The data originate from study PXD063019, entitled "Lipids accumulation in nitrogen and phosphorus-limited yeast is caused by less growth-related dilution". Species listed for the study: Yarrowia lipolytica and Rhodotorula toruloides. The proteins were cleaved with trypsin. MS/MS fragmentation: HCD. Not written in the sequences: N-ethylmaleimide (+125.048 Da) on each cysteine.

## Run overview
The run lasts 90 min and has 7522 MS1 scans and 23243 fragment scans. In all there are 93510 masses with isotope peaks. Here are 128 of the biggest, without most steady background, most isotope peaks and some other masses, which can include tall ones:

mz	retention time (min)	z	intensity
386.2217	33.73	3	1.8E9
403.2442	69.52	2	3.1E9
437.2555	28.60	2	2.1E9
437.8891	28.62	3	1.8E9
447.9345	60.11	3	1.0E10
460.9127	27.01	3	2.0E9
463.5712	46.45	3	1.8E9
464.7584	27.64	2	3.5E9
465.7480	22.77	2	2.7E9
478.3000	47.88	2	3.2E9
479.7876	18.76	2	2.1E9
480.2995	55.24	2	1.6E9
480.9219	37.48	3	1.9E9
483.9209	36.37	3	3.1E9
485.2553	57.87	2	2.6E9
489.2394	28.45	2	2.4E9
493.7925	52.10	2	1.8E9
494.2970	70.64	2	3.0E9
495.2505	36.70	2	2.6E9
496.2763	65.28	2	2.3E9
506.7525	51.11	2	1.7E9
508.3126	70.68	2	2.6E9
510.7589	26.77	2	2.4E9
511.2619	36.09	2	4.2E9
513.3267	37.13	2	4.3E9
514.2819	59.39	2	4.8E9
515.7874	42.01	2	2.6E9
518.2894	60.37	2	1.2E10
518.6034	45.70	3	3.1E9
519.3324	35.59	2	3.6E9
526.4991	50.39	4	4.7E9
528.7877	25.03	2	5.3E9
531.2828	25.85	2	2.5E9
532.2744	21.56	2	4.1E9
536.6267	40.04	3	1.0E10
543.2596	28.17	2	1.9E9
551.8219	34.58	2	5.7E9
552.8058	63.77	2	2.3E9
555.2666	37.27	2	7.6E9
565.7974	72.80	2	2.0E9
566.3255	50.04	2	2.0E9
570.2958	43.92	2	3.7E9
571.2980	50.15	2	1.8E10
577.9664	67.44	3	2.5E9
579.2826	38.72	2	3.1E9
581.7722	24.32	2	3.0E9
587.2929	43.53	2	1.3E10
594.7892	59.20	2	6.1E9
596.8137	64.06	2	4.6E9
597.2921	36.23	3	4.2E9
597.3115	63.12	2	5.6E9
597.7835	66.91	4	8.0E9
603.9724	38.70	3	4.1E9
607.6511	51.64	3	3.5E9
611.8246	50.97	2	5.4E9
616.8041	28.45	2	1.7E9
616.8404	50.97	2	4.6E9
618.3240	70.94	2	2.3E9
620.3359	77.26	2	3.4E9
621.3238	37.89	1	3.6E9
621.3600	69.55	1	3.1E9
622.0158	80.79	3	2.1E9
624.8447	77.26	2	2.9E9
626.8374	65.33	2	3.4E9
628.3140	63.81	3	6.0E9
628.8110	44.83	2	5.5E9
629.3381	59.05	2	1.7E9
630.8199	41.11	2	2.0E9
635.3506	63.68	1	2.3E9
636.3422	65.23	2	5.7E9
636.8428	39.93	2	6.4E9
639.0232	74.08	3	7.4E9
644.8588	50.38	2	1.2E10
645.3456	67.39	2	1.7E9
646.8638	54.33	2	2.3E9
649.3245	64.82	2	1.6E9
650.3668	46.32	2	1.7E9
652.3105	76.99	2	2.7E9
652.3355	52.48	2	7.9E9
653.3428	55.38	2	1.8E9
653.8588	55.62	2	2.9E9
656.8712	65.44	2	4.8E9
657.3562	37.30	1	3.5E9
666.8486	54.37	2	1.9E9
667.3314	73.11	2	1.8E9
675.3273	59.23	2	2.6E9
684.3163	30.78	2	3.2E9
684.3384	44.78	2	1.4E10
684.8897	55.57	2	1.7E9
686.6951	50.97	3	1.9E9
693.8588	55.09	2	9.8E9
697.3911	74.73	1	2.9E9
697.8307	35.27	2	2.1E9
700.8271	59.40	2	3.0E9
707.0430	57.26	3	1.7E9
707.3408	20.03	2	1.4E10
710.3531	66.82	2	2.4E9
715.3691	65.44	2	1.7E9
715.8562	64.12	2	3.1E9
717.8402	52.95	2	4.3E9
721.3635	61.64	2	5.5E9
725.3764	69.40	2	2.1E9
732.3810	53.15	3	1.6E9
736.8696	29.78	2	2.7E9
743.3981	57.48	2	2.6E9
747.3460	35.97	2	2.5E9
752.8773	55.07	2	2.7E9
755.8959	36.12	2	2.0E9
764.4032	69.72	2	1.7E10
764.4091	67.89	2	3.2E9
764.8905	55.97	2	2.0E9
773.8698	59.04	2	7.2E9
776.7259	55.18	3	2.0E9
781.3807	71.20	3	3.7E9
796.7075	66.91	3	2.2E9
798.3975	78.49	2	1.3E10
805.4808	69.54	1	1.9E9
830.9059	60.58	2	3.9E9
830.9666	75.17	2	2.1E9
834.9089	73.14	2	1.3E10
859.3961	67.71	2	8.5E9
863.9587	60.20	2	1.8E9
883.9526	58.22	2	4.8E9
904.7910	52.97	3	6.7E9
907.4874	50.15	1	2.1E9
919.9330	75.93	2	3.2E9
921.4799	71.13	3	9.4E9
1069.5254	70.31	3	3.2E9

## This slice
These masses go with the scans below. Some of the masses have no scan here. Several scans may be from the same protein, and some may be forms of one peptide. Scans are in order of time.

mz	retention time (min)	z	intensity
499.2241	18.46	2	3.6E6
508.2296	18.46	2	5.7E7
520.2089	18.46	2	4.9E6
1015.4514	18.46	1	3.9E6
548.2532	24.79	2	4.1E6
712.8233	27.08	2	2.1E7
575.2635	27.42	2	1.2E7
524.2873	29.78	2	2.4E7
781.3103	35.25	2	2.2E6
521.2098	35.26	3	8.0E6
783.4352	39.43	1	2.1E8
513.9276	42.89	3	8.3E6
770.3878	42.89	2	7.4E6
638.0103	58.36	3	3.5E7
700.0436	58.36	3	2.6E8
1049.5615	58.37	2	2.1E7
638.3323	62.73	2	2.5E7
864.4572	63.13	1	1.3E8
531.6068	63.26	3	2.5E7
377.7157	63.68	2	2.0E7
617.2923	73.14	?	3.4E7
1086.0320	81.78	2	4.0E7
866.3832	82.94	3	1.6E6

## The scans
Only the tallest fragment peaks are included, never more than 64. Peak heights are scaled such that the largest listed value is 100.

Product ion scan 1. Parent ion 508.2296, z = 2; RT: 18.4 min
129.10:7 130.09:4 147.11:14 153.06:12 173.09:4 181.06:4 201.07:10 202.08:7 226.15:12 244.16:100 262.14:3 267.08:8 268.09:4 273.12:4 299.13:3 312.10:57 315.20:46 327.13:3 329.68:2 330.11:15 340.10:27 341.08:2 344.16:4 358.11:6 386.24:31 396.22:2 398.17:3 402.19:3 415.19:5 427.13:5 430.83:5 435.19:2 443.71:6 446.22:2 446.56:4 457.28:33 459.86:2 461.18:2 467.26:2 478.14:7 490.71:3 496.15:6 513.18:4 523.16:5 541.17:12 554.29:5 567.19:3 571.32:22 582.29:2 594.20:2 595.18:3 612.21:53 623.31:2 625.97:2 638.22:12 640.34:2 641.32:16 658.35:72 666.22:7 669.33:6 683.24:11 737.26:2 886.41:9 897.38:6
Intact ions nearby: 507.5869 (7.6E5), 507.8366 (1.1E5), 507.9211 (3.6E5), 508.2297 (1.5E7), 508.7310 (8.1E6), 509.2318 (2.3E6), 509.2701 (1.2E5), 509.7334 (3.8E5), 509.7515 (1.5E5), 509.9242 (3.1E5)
Call: ECSNAAAPK, probability 0.99
Source protein: RHTO0S02e14202g1_1 (RHTO0S_02e14202g, A0A061AIK3)
Peak annotations:
147.11 → y1
244.16 → y2
315.20 → y3
386.24 → y4
457.28 → y5
571.32 → y6
658.35 → y7
329.68 → y7(2+)
886.41 → y8
443.71 → y8(2+)
358.11 → b2
129.10 → y1-18
130.09 → y1-17
226.15 → y2-18
554.29 → y6-17
640.34 → y7-18
641.32 → y7-17
435.19 → y8-17(2+)
340.10 → b2-18
427.13 → b3-18
541.17 → b4-18
612.21 → b5-18
683.24 → b6-18
330.11 → a2
202.08 → internal-SN
273.12 → internal-SNA
344.16 → internal-SNAA

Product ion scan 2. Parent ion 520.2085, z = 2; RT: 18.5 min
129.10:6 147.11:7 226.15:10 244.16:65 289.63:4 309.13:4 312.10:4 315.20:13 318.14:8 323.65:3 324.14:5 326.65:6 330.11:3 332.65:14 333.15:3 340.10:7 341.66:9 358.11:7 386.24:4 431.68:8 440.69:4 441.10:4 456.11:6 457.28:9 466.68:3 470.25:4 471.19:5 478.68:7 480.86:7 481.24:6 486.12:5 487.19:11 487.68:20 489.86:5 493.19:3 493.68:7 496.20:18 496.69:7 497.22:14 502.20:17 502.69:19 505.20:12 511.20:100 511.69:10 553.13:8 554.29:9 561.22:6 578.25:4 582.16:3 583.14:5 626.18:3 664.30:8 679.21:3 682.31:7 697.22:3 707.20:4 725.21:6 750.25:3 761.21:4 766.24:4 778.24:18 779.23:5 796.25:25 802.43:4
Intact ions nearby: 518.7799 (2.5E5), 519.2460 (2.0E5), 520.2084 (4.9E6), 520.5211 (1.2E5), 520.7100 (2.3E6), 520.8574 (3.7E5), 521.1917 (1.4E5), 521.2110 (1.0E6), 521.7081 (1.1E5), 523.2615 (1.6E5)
Call: unidentified

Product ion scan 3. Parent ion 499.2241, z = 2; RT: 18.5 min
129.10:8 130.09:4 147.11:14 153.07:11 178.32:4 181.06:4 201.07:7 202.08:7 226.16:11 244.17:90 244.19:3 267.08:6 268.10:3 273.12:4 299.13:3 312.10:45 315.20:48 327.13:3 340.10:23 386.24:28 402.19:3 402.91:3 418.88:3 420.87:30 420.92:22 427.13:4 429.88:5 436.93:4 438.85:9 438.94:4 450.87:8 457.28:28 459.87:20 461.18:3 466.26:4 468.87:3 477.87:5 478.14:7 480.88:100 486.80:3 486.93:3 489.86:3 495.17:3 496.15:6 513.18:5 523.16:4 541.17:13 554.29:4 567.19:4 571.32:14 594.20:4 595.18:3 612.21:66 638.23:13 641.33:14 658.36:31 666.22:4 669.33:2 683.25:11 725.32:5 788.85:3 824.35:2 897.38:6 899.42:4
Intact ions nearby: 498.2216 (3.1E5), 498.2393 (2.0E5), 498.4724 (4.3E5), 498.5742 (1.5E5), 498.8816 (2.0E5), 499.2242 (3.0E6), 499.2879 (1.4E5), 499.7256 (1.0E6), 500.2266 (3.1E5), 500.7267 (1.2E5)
Relative to scan 1, this peptide measures about 18.01 Da lighter. Recurring here: that scan's y1, y2, y3, y4, y5, y6 and y7. Moved by the same mass: scan 1's b2 to 340.10.
Call: [-18.0106]-ECSNAAAPK, probability 0.90
Source protein: RHTO0S02e14202g1_1 (RHTO0S_02e14202g, A0A061AIK3)
Peak annotations:
147.11 → y1
244.17 → y2
315.20 → y3
386.24 → y4
457.28 → y5
571.32 → y6
658.36 → y7
340.10 → b2
427.13 → b3
541.17 → b4
612.21 → b5
683.25 → b6
129.10 → y1-18
130.09 → y1-17
226.16 → y2-18
554.29 → y6-17
641.33 → y7-17
523.16 → b4-18
594.20 → b5-18
595.18 → b5-17
666.22 → b6-17
312.10 → a2
513.18 → a4
202.08 → internal-SN
273.12 → internal-SNA

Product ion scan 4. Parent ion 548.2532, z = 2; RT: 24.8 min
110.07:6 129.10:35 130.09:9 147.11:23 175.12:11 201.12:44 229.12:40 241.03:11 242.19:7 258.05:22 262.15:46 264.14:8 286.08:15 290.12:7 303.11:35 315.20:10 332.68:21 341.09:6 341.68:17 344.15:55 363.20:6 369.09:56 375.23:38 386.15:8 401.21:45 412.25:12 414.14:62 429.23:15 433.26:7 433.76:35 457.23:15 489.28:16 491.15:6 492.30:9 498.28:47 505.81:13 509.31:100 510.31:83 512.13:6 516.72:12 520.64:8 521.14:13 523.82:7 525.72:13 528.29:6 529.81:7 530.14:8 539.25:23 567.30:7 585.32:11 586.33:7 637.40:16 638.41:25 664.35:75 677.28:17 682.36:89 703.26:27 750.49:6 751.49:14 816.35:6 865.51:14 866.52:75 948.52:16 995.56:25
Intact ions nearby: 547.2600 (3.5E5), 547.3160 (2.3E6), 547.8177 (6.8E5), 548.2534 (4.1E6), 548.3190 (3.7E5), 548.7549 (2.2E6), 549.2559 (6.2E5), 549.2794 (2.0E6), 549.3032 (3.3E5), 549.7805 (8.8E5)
Call: CGQPGH[+15.9949]ISR, probability 0.85
Source protein: RHTO0S02e14202g1_1 (RHTO0S_02e14202g, A0A061AIK3)
Peak annotations:
175.12 → y1
262.15 → y2
375.23 → y3
528.29 → y4
585.32 → y5
682.36 → y6
341.68 → y6(2+)
286.08 → b2
414.14 → b3
567.30 → y5-18
664.35 → y6-18
332.68 → y6-18(2+)
703.26 → b6-18
816.35 → b7-18
386.15 → a3
539.25 → p-18(2+)
110.07 → imm H

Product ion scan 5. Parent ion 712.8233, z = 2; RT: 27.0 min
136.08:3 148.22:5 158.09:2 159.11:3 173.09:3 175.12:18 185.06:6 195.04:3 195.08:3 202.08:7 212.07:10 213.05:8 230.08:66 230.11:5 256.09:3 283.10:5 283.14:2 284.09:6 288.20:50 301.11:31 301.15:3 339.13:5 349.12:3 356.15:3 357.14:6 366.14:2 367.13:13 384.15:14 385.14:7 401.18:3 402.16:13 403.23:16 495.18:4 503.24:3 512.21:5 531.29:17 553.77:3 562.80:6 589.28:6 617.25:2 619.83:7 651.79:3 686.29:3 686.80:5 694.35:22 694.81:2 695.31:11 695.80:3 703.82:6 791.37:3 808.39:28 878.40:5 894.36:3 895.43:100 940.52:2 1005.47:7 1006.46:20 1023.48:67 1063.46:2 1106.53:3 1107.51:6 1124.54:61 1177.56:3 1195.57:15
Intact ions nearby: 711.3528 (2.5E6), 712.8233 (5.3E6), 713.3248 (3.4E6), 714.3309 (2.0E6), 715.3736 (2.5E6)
Call: DNATQSNYQDIR, probability 0.99
Source protein: Peptidase family M1-domain containing protein (AAT19DRAFT_11011, A0A2S9ZYN5)
Peak annotations:
175.12 → y1
288.20 → y2
403.23 → y3
531.29 → y4
694.35 → y5
808.39 → y6
895.43 → y7
1023.48 → y8
1124.54 → y9
1195.57 → y10
230.08 → b2
301.11 → b3
402.16 → b4
617.25 → b6
894.36 → b8
158.09 → y1-17
791.37 → y6-17
878.40 → y7-17
1005.47 → y8-18
1006.46 → y8-17
503.24 → y8-18(2+)
1106.53 → y9-18
1107.51 → y9-17
553.77 → y9-18(2+)
1177.56 → y10-18
589.28 → y10-18(2+)
212.07 → b2-18
213.05 → b2-17
283.10 → b3-18
284.09 → b3-17
384.15 → b4-18
385.14 → b4-17
512.21 → b5-18
202.08 → a2
703.82 → p-18(2+)
173.09 → internal-AT
230.11 → internal-TQ
283.14 → internal-ATQ-18
301.15 → internal-ATQ
136.08 → imm Y

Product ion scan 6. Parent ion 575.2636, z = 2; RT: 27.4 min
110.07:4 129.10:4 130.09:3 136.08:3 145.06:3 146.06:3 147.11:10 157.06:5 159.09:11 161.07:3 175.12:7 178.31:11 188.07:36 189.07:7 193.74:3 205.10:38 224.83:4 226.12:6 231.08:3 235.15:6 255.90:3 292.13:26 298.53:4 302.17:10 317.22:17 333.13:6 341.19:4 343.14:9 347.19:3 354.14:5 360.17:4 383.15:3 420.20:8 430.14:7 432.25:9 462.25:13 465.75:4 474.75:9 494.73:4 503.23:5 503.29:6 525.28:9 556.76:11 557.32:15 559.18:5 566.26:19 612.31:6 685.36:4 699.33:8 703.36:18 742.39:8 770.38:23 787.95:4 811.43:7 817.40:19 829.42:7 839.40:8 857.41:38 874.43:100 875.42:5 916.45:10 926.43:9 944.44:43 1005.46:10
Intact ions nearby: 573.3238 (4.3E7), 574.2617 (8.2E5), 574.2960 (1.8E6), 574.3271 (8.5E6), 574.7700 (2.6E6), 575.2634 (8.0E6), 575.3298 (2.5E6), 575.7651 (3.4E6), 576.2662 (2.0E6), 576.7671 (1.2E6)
Call: SGMGNEAADGLK, probability 0.99
Source protein: Uncharacterized protein (FGENESH: predicted gene_7.135, A0A0K3CDT8)
Peak annotations:
147.11 → y1
317.22 → y3
432.25 → y4
703.36 → y7
817.40 → y8
874.43 → y9
1005.46 → y10
145.06 → b2
333.13 → b4
129.10 → y1-18
130.09 → y1-17
685.36 → y7-18
430.14 → b5-17
559.18 → b6-17
566.26 → p-18(2+)

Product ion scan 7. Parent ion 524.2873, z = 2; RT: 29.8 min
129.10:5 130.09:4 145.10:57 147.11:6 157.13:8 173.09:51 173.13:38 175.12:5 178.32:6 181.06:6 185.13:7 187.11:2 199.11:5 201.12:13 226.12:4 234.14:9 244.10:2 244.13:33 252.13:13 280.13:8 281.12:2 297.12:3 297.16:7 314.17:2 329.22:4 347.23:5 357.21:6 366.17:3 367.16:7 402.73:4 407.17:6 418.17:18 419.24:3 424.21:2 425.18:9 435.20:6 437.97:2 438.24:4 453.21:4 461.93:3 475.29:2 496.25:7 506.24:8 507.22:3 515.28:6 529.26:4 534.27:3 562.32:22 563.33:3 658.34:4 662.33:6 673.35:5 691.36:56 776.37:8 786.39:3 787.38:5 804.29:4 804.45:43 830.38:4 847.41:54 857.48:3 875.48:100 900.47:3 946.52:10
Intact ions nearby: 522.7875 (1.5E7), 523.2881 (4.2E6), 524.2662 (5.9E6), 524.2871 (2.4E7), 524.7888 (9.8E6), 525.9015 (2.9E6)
Call: TAALESQISK, probability 0.99
Source protein: FGENESH: predicted gene_10.100 protein (FGENESH: predicted gene_10.100, A0A0K3CL37)
Peak annotations:
147.11 → y1
234.14 → y2
347.23 → y3
475.29 → y4
562.32 → y5
691.36 → y6
804.45 → y7
402.73 → y7(2+)
875.48 → y8
438.24 → y8(2+)
946.52 → y9
173.09 → b2
244.13 → b3
357.21 → b4
129.10 → y1-18
130.09 → y1-17
329.22 → y3-18
673.35 → y6-18
226.12 → b3-18
145.10 → a2
515.28 → p-18(2+)
157.13 → internal-AL-28
185.13 → internal-AL
314.17 → internal-ALE
Looks chimeric with: TVANQDMIR, charge 2, m/z 524.27; its peaks: y1 175.12, b2 201.12, y3 419.24, y5 662.33, y6 776.37, y7 847.41

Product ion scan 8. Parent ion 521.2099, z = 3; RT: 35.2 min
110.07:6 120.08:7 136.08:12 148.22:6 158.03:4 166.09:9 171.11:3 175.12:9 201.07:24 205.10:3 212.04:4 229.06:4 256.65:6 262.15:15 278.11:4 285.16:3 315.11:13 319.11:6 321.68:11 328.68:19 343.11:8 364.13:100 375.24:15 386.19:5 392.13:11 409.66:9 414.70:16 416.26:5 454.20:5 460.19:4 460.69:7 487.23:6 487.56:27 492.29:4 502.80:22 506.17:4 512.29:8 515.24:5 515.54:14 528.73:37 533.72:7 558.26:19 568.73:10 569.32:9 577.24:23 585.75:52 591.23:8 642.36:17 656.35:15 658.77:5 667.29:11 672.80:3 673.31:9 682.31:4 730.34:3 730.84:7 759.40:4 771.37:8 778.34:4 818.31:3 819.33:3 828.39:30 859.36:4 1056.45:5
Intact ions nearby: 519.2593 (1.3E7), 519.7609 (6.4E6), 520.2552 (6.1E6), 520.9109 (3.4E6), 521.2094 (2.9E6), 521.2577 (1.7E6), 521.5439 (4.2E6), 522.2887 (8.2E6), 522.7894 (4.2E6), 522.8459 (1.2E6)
Call: CYNCGDSGHISR, probability 0.99
Source protein: RHTO0S02e14202g1_1 (RHTO0S_02e14202g, A0A061AIK3)
Peak annotations:
175.12 → y1
262.15 → y2
375.24 → y3
512.29 → y4
256.65 → y4(2+)
569.32 → y5
285.16 → y5(2+)
656.35 → y6
328.68 → y6(2+)
771.37 → y7
386.19 → y7(2+)
828.39 → y8
414.70 → y8(2+)
1056.45 → y9
528.73 → y9(2+)
585.75 → y10(2+)
667.29 → y11(2+)
392.13 → b2
506.17 → b3
577.24 → y10-17(2+)
658.77 → y11-17(2+)
201.07 → a1
364.13 → a2
515.54 → p-17(3+)
278.11 → internal-YN
315.11 → internal-NC-28
343.11 → internal-NC
110.07 → imm H
136.08 → imm Y

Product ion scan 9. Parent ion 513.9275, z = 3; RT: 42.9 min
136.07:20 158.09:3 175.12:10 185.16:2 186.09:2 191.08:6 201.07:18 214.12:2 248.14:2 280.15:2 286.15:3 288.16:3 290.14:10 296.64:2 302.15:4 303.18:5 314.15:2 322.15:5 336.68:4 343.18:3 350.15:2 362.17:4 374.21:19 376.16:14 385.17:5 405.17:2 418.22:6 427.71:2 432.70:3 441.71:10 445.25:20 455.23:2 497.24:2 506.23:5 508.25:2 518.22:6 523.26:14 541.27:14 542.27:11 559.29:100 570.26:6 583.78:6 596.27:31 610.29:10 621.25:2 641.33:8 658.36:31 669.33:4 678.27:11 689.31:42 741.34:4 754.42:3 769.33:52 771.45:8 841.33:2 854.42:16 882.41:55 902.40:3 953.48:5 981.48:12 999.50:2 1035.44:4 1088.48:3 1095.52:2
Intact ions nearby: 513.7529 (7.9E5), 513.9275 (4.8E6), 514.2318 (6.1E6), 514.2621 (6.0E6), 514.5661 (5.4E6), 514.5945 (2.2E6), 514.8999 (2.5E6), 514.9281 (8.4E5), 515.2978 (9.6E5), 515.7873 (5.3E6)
Call: REGPTCLVNAAQR, probability 0.99
Source protein: Elongation of fatty acids protein (Rt10032_c14g5194, A0A511KLC2)
Peak annotations:
175.12 → y1
303.18 → y2
374.21 → y3
445.25 → y4
559.29 → y5
280.15 → y5(2+)
658.36 → y6
771.45 → y7
999.50 → y8
286.15 → b2
541.27 → b5
769.33 → b6
385.17 → b6(2+)
882.41 → b7
441.71 → b7(2+)
981.48 → b8
1095.52 → b9
583.78 → b10(2+)
158.09 → y1-17
542.27 → y5-17
641.33 → y6-17
754.42 → y7-17
523.26 → b5-18
376.16 → b6-18(2+)
432.70 → b7-18(2+)
610.29 → b11-18(2+)
741.34 → a6
854.42 → a7
953.48 → a8
186.09 → internal-NA
214.12 → internal-VN
Looks chimeric with: YWRPPYGDTDDR, charge 3, m/z 514.23; its peaks: y2 290.14, b2 350.15, y3 405.17, y5 621.25, y6 678.27, y7 841.33, y9 1035.44

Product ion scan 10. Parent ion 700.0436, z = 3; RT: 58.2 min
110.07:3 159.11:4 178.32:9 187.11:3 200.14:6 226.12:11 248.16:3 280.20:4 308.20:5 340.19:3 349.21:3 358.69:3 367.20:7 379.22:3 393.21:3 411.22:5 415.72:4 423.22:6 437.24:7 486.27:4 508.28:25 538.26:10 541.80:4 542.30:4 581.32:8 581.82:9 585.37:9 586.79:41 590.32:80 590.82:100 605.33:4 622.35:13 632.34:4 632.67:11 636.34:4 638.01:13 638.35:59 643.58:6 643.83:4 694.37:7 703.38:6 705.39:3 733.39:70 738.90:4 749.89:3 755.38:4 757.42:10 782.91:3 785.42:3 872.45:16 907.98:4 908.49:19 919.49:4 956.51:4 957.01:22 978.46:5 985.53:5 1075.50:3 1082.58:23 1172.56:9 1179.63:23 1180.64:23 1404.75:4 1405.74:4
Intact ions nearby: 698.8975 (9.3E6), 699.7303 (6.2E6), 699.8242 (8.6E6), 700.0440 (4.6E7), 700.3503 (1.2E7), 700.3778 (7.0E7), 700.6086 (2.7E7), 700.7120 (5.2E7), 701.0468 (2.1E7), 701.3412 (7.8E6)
Call: VSPPLEAPQPPIDGTLHTTK, probability 0.99
Source protein: Peptidase family M1-domain containing protein (AAT19DRAFT_11011, A0A2S9ZYN5)
Peak annotations:
248.16 → y2
349.21 → y3
486.27 → y4
757.42 → y7
379.22 → y7(2+)
872.45 → y8
985.53 → y9
1082.58 → y10
541.80 → y10(2+)
1179.63 → y11
590.32 → y11(2+)
1404.75 → y13
907.98 → y17(2+)
956.51 → y18(2+)
638.01 → y18(3+)
187.11 → b2
694.37 → b7
919.49 → b9
581.32 → y11-18(2+)
581.82 → y11-17(2+)
605.33 → b6-18
159.11 → a2
308.20 → internal-PPL
340.19 → internal-PLE
411.22 → internal-PLEA
423.22 → internal-PPID
437.24 → internal-PPLE
508.28 → internal-PPLEA
636.34 → internal-PLEAPQ
110.07 → imm H
542.30 → y10(2+) 13C
590.82 → y11(2+) 13C
1180.64 → y11 13C
1405.74 → y13 13C

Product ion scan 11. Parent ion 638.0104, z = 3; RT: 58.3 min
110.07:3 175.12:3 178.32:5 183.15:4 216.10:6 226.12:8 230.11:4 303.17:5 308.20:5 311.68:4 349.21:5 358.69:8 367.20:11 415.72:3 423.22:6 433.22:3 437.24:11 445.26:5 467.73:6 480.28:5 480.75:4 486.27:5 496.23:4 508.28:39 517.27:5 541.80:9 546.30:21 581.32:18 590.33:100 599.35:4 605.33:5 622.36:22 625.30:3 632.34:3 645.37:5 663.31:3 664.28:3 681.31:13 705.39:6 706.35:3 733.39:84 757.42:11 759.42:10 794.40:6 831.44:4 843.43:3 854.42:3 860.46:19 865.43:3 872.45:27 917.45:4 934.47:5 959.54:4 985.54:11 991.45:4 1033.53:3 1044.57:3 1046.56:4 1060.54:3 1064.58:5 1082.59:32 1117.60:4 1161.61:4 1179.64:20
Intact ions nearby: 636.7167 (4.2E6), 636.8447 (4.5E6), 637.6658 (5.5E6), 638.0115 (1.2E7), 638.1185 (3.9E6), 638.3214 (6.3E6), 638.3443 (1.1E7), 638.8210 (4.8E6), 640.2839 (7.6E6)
Against scan 10, the neutral mass is about 186.10 Da lighter. The two peak together, so the shorter may have broken off the longer in the ion source. The peaks in common include scan 10's y4, y7, y8, y9, y10, y10(2+), y11 and y11(2+). Shifted by that mass: that scan's b7 to 508.28 (b5 here), b9 to 733.39 (b7 here).
Call: PPLEAPQPPIDGTLHTTK, probability 0.99
Source protein: Peptidase family M1-domain containing protein (AAT19DRAFT_11011, A0A2S9ZYN5)
Peak annotations:
349.21 → y3
486.27 → y4
599.35 → y5
757.42 → y7
872.45 → y8
985.54 → y9
1082.59 → y10
541.80 → y10(2+)
1179.64 → y11
590.33 → y11(2+)
308.20 → b3
437.24 → b4
508.28 → b5
605.33 → b6
733.39 → b7
1064.58 → y10-18
581.32 → y11-18(2+)
794.40 → y15-17(2+)
480.28 → a5
705.39 → a7
632.34 → p-17(3+)
226.12 → internal-PQ
423.22 → internal-PPID
110.07 → imm H

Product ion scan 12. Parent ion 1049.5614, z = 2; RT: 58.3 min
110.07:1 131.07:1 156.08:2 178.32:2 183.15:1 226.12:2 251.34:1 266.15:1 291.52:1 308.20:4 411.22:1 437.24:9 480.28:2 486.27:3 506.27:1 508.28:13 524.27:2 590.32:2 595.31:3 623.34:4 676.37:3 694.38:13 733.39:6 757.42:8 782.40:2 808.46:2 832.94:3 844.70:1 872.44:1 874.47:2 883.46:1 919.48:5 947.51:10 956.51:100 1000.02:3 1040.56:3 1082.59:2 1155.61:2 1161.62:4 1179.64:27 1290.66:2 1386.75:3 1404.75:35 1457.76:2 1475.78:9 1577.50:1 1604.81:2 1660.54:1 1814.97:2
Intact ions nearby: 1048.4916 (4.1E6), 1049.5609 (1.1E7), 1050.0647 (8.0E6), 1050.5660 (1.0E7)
The same neutral mass as scan 10, in a different charge state and at about the same time. Recurring here: scan 10's y4, y7, y8, y10, y11, y11(2+), y13 and y18(2+).
Call: VSPPLEAPQPPIDGTLHTTK, probability 0.99
Source protein: Peptidase family M1-domain containing protein (AAT19DRAFT_11011, A0A2S9ZYN5)
Peak annotations:
486.27 → y4
757.42 → y7
872.44 → y8
1082.59 → y10
1179.64 → y11
590.32 → y11(2+)
1404.75 → y13
1475.78 → y14
1604.81 → y15
1814.97 → y17
956.51 → y18(2+)
1000.02 → y19(2+)
623.34 → b6
694.38 → b7
919.48 → b9
1161.62 → y11-18
1290.66 → y12-17
1386.75 → y13-18
1457.76 → y14-18
947.51 → y18-18(2+)
266.15 → b3-18
676.37 → b7-18
1040.56 → p-18(2+)
226.12 → internal-PQ
308.20 → internal-PPL
411.22 → internal-PLEA
437.24 → internal-PPLE
508.28 → internal-PPLEA
110.07 → imm H

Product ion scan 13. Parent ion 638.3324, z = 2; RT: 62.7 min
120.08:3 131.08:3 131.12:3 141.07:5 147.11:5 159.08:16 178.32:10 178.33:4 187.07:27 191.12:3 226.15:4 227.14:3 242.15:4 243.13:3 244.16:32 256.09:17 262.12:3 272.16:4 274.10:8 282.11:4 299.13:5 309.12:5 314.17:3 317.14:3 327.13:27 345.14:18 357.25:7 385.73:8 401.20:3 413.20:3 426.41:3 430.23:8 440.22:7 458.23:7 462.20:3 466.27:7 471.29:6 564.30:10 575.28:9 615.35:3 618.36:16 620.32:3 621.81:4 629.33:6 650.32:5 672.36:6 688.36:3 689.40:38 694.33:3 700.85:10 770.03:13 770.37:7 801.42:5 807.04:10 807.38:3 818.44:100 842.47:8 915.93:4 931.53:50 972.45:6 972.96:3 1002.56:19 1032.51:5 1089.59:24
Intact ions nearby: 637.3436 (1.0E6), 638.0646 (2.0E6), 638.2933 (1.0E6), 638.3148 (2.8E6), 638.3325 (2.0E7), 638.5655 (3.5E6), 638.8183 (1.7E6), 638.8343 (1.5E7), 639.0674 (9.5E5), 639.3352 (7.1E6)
Call: GESAIEAFNLPK, probability 0.99
Source protein: TPR-like protein (FGENESH: predicted gene_1.98, A0A0K3C6G1)
Peak annotations:
147.11 → y1
244.16 → y2
357.25 → y3
471.29 → y4
618.36 → y5
689.40 → y6
818.44 → y7
931.53 → y8
466.27 → y8(2+)
1002.56 → y9
1089.59 → y10
187.07 → b2
274.10 → b3
345.14 → b4
458.23 → b5
1032.51 → b10
226.15 → y2-18
227.14 → y2-17
672.36 → y6-17
801.42 → y7-17
256.09 → b3-18
327.13 → b4-18
440.22 → b5-18
159.08 → a2
317.14 → a4
430.23 → a5
629.33 → p-18(2+)
243.13 → internal-IE
262.12 → internal-FN
272.16 → internal-SAI
314.17 → internal-AIE
401.20 → internal-ESAI
462.20 → internal-EAFN
120.08 → imm F

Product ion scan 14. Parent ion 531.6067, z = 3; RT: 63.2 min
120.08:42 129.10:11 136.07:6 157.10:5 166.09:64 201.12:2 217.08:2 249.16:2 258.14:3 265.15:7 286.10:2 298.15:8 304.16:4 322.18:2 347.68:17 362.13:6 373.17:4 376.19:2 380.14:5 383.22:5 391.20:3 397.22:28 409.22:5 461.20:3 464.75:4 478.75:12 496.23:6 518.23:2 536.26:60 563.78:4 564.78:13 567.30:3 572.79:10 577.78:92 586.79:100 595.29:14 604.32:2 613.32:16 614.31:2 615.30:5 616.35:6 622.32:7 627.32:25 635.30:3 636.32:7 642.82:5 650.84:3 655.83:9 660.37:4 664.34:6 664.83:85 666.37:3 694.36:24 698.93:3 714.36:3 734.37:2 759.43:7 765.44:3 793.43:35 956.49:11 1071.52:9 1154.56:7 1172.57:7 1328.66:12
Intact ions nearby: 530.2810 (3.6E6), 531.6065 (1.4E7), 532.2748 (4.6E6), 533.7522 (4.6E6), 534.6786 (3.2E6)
Call: RDSHVVVYDTVGVF, probability 0.99
Source protein: BY PROTMAP: gi|647397094|emb|CDR39862.1| RHTO0S04e11056g1_1 [Rhodosporidium toruloides] (FGENESH: predicted gene_8.448, A0A0K3CJA5)
Peak annotations:
166.09 → y1
265.15 → y2
322.18 → y3
496.23 → b4
595.29 → b5
298.15 → b5(2+)
694.36 → b6
347.68 → b6(2+)
793.43 → b7
397.22 → b7(2+)
956.49 → b8
478.75 → b8(2+)
1071.52 → b9
536.26 → b9(2+)
1172.57 → b10
586.79 → b10(2+)
636.32 → b11(2+)
1328.66 → b12
664.83 → b12(2+)
714.36 → b13(2+)
304.16 → y3-18
1154.56 → b10-18
577.78 → b10-18(2+)
627.32 → b11-18(2+)
655.83 → b12-18(2+)
567.30 → a5
666.37 → a6
765.44 → a7
129.10 → internal-VG-28
157.10 → internal-VG
201.12 → internal-TV
217.08 → internal-DT
258.14 → internal-TVG
362.13 → internal-YDT-18
373.17 → internal-DTVG
380.14 → internal-YDT
120.08 → imm F
136.07 → imm Y

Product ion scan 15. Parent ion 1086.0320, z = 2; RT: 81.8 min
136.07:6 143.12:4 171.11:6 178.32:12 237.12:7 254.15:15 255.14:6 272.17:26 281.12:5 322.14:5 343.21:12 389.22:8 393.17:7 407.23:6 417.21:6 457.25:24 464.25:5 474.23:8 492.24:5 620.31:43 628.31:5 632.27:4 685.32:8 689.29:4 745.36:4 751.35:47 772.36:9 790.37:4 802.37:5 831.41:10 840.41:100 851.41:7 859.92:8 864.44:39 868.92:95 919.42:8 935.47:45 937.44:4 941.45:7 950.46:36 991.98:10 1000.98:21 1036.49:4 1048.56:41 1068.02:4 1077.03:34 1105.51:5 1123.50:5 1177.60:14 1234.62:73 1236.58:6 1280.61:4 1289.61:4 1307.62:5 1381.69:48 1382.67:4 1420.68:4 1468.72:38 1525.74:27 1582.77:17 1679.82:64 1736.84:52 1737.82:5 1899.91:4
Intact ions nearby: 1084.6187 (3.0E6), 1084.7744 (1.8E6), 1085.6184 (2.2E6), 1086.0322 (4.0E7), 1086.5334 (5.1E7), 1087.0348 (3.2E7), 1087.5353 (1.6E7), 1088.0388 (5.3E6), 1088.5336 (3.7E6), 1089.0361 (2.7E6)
Call: VATYGPGGSFGELALMYNAPR, probability 0.99
Source protein: cAMP-dependent protein kinase regulatory subunit (FGENESH: predicted gene_6.472, A0A0K3CD72)
Peak annotations:
343.21 → y3
457.25 → y4
620.31 → y5
751.35 → y6
864.44 → y7
935.47 → y8
1048.56 → y9
1177.60 → y10
1234.62 → y11
1381.69 → y12
1468.72 → y13
1525.74 → y14
1582.77 → y15
1679.82 → y16
840.41 → y16(2+)
1736.84 → y17
868.92 → y17(2+)
950.46 → y18(2+)
1000.98 → y19(2+)
1036.49 → y20(2+)
171.11 → b2
492.24 → b5
790.37 → b9
937.44 → b10
1123.50 → b12
1236.58 → b13
1307.62 → b14
1899.91 → b19
255.14 → y2-17
831.41 → y16-18(2+)
859.92 → y17-18(2+)
941.45 → y18-18(2+)
991.98 → y19-18(2+)
254.15 → b3-18
417.21 → b4-18
474.23 → b5-18
628.31 → b7-18
685.32 → b8-18
772.36 → b9-18
919.42 → b10-18
1289.61 → b14-18
143.12 → a2
464.25 → a5
1077.03 → p-18(2+)
322.14 → internal-TYG
393.17 → internal-ATYG
136.07 → imm Y

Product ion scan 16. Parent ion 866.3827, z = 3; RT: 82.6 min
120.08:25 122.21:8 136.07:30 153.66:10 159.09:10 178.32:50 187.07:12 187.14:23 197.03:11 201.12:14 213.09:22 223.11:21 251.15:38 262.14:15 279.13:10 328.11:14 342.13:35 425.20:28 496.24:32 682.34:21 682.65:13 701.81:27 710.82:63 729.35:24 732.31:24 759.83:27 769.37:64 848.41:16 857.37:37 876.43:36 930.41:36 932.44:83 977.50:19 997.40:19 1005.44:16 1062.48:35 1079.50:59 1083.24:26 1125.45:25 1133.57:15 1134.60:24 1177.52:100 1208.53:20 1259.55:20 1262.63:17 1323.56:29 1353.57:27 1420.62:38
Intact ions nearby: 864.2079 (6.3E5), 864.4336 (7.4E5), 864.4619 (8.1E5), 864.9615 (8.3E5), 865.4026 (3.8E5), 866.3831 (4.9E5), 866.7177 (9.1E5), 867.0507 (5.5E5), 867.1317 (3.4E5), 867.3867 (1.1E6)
Call: LHISYDFGEDPDEFYSSVAYDK, probability 0.99
Source protein: Peptidase family M1-domain containing protein (AAT19DRAFT_11011, A0A2S9ZYN5)
Peak annotations:
262.14 → y2
425.20 → y3
496.24 → y4
682.34 → y6
769.37 → y7
932.44 → y8
1079.50 → y9
1208.53 → y10
1323.56 → y11
1420.62 → y12
710.82 → y12(2+)
251.15 → b2
729.35 → b6
876.43 → b7
1062.48 → b9
1177.52 → b10
759.83 → b13(2+)
701.81 → y12-18(2+)
187.07 → internal-GE
201.12 → internal-IS
213.09 → internal-DP
328.11 → internal-DPD
342.13 → internal-EDP
120.08 → imm F
136.07 → imm Y

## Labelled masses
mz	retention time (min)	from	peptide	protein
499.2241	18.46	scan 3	[-18.0106]-ECSNAAAPK	RHTO0S02e14202g1_1 (A0A061AIK3)
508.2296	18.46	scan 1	ECSNAAAPK	RHTO0S02e14202g1_1 (A0A061AIK3)
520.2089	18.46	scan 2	no label	-
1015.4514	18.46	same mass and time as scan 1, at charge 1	ECSNAAAPK	RHTO0S02e14202g1_1 (A0A061AIK3)
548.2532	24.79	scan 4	CGQPGH[+15.9949]ISR	RHTO0S02e14202g1_1 (A0A061AIK3)
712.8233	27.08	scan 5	DNATQSNYQDIR	Peptidase family M1-domain containing protein (A0A2S9ZYN5)
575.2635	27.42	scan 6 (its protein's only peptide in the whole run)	SGMGNEAADGLK	Uncharacterized protein (A0A0K3CDT8) (rests on one peptide)
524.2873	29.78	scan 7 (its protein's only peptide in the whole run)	TAALESQISK	FGENESH: predicted gene_10.100 protein (A0A0K3CL37) (rests on one peptide)
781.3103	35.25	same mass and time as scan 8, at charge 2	CYNCGDSGHISR	RHTO0S02e14202g1_1 (A0A061AIK3)
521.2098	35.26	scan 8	CYNCGDSGHISR	RHTO0S02e14202g1_1 (A0A061AIK3)
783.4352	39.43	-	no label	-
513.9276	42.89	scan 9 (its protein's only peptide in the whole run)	REGPTCLVNAAQR	Elongation of fatty acids protein (A0A511KLC2) (rests on one peptide)
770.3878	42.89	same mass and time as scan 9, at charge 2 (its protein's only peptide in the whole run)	REGPTCLVNAAQR	Elongation of fatty acids protein (A0A511KLC2) (rests on one peptide)
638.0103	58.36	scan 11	PPLEAPQPPIDGTLHTTK	Peptidase family M1-domain containing protein (A0A2S9ZYN5)
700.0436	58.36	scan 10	VSPPLEAPQPPIDGTLHTTK	Peptidase family M1-domain containing protein (A0A2S9ZYN5)
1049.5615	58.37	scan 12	VSPPLEAPQPPIDGTLHTTK	Peptidase family M1-domain containing protein (A0A2S9ZYN5)
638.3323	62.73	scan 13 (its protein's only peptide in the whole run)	GESAIEAFNLPK	TPR-like protein (A0A0K3C6G1) (rests on one peptide)
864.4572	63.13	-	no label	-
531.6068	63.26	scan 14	RDSHVVVYDTVGVF	BY PROTMAP: gi|647397094|emb|CDR39862.1| RHTO0S04e11056g1_1 [Rhodosporidium toruloides] (A0A0K3CJA5)
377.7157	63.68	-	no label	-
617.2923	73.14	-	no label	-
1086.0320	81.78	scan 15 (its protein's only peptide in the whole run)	VATYGPGGSFGELALMYNAPR	cAMP-dependent protein kinase regulatory subunit (A0A0K3CD72) (rests on one peptide)
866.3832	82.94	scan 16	LHISYDFGEDPDEFYSSVAYDK	Peptidase family M1-domain containing protein (A0A2S9ZYN5)

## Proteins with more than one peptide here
- Scans 1, 3, 4 and 8: 3 peptides of RHTO0S02e14202g1_1 (RHTO0S_02e14202g, A0A061AIK3). These scans cover residues 27-44 and 46-57 of its 191 residues.
- Scans 5, 10, 11, 12 and 16: 4 peptides of Peptidase family M1-domain containing protein (AAT19DRAFT_11011, A0A2S9ZYN5). These scans cover residues 9-20, 180-199 and 377-398 of its 636 residues.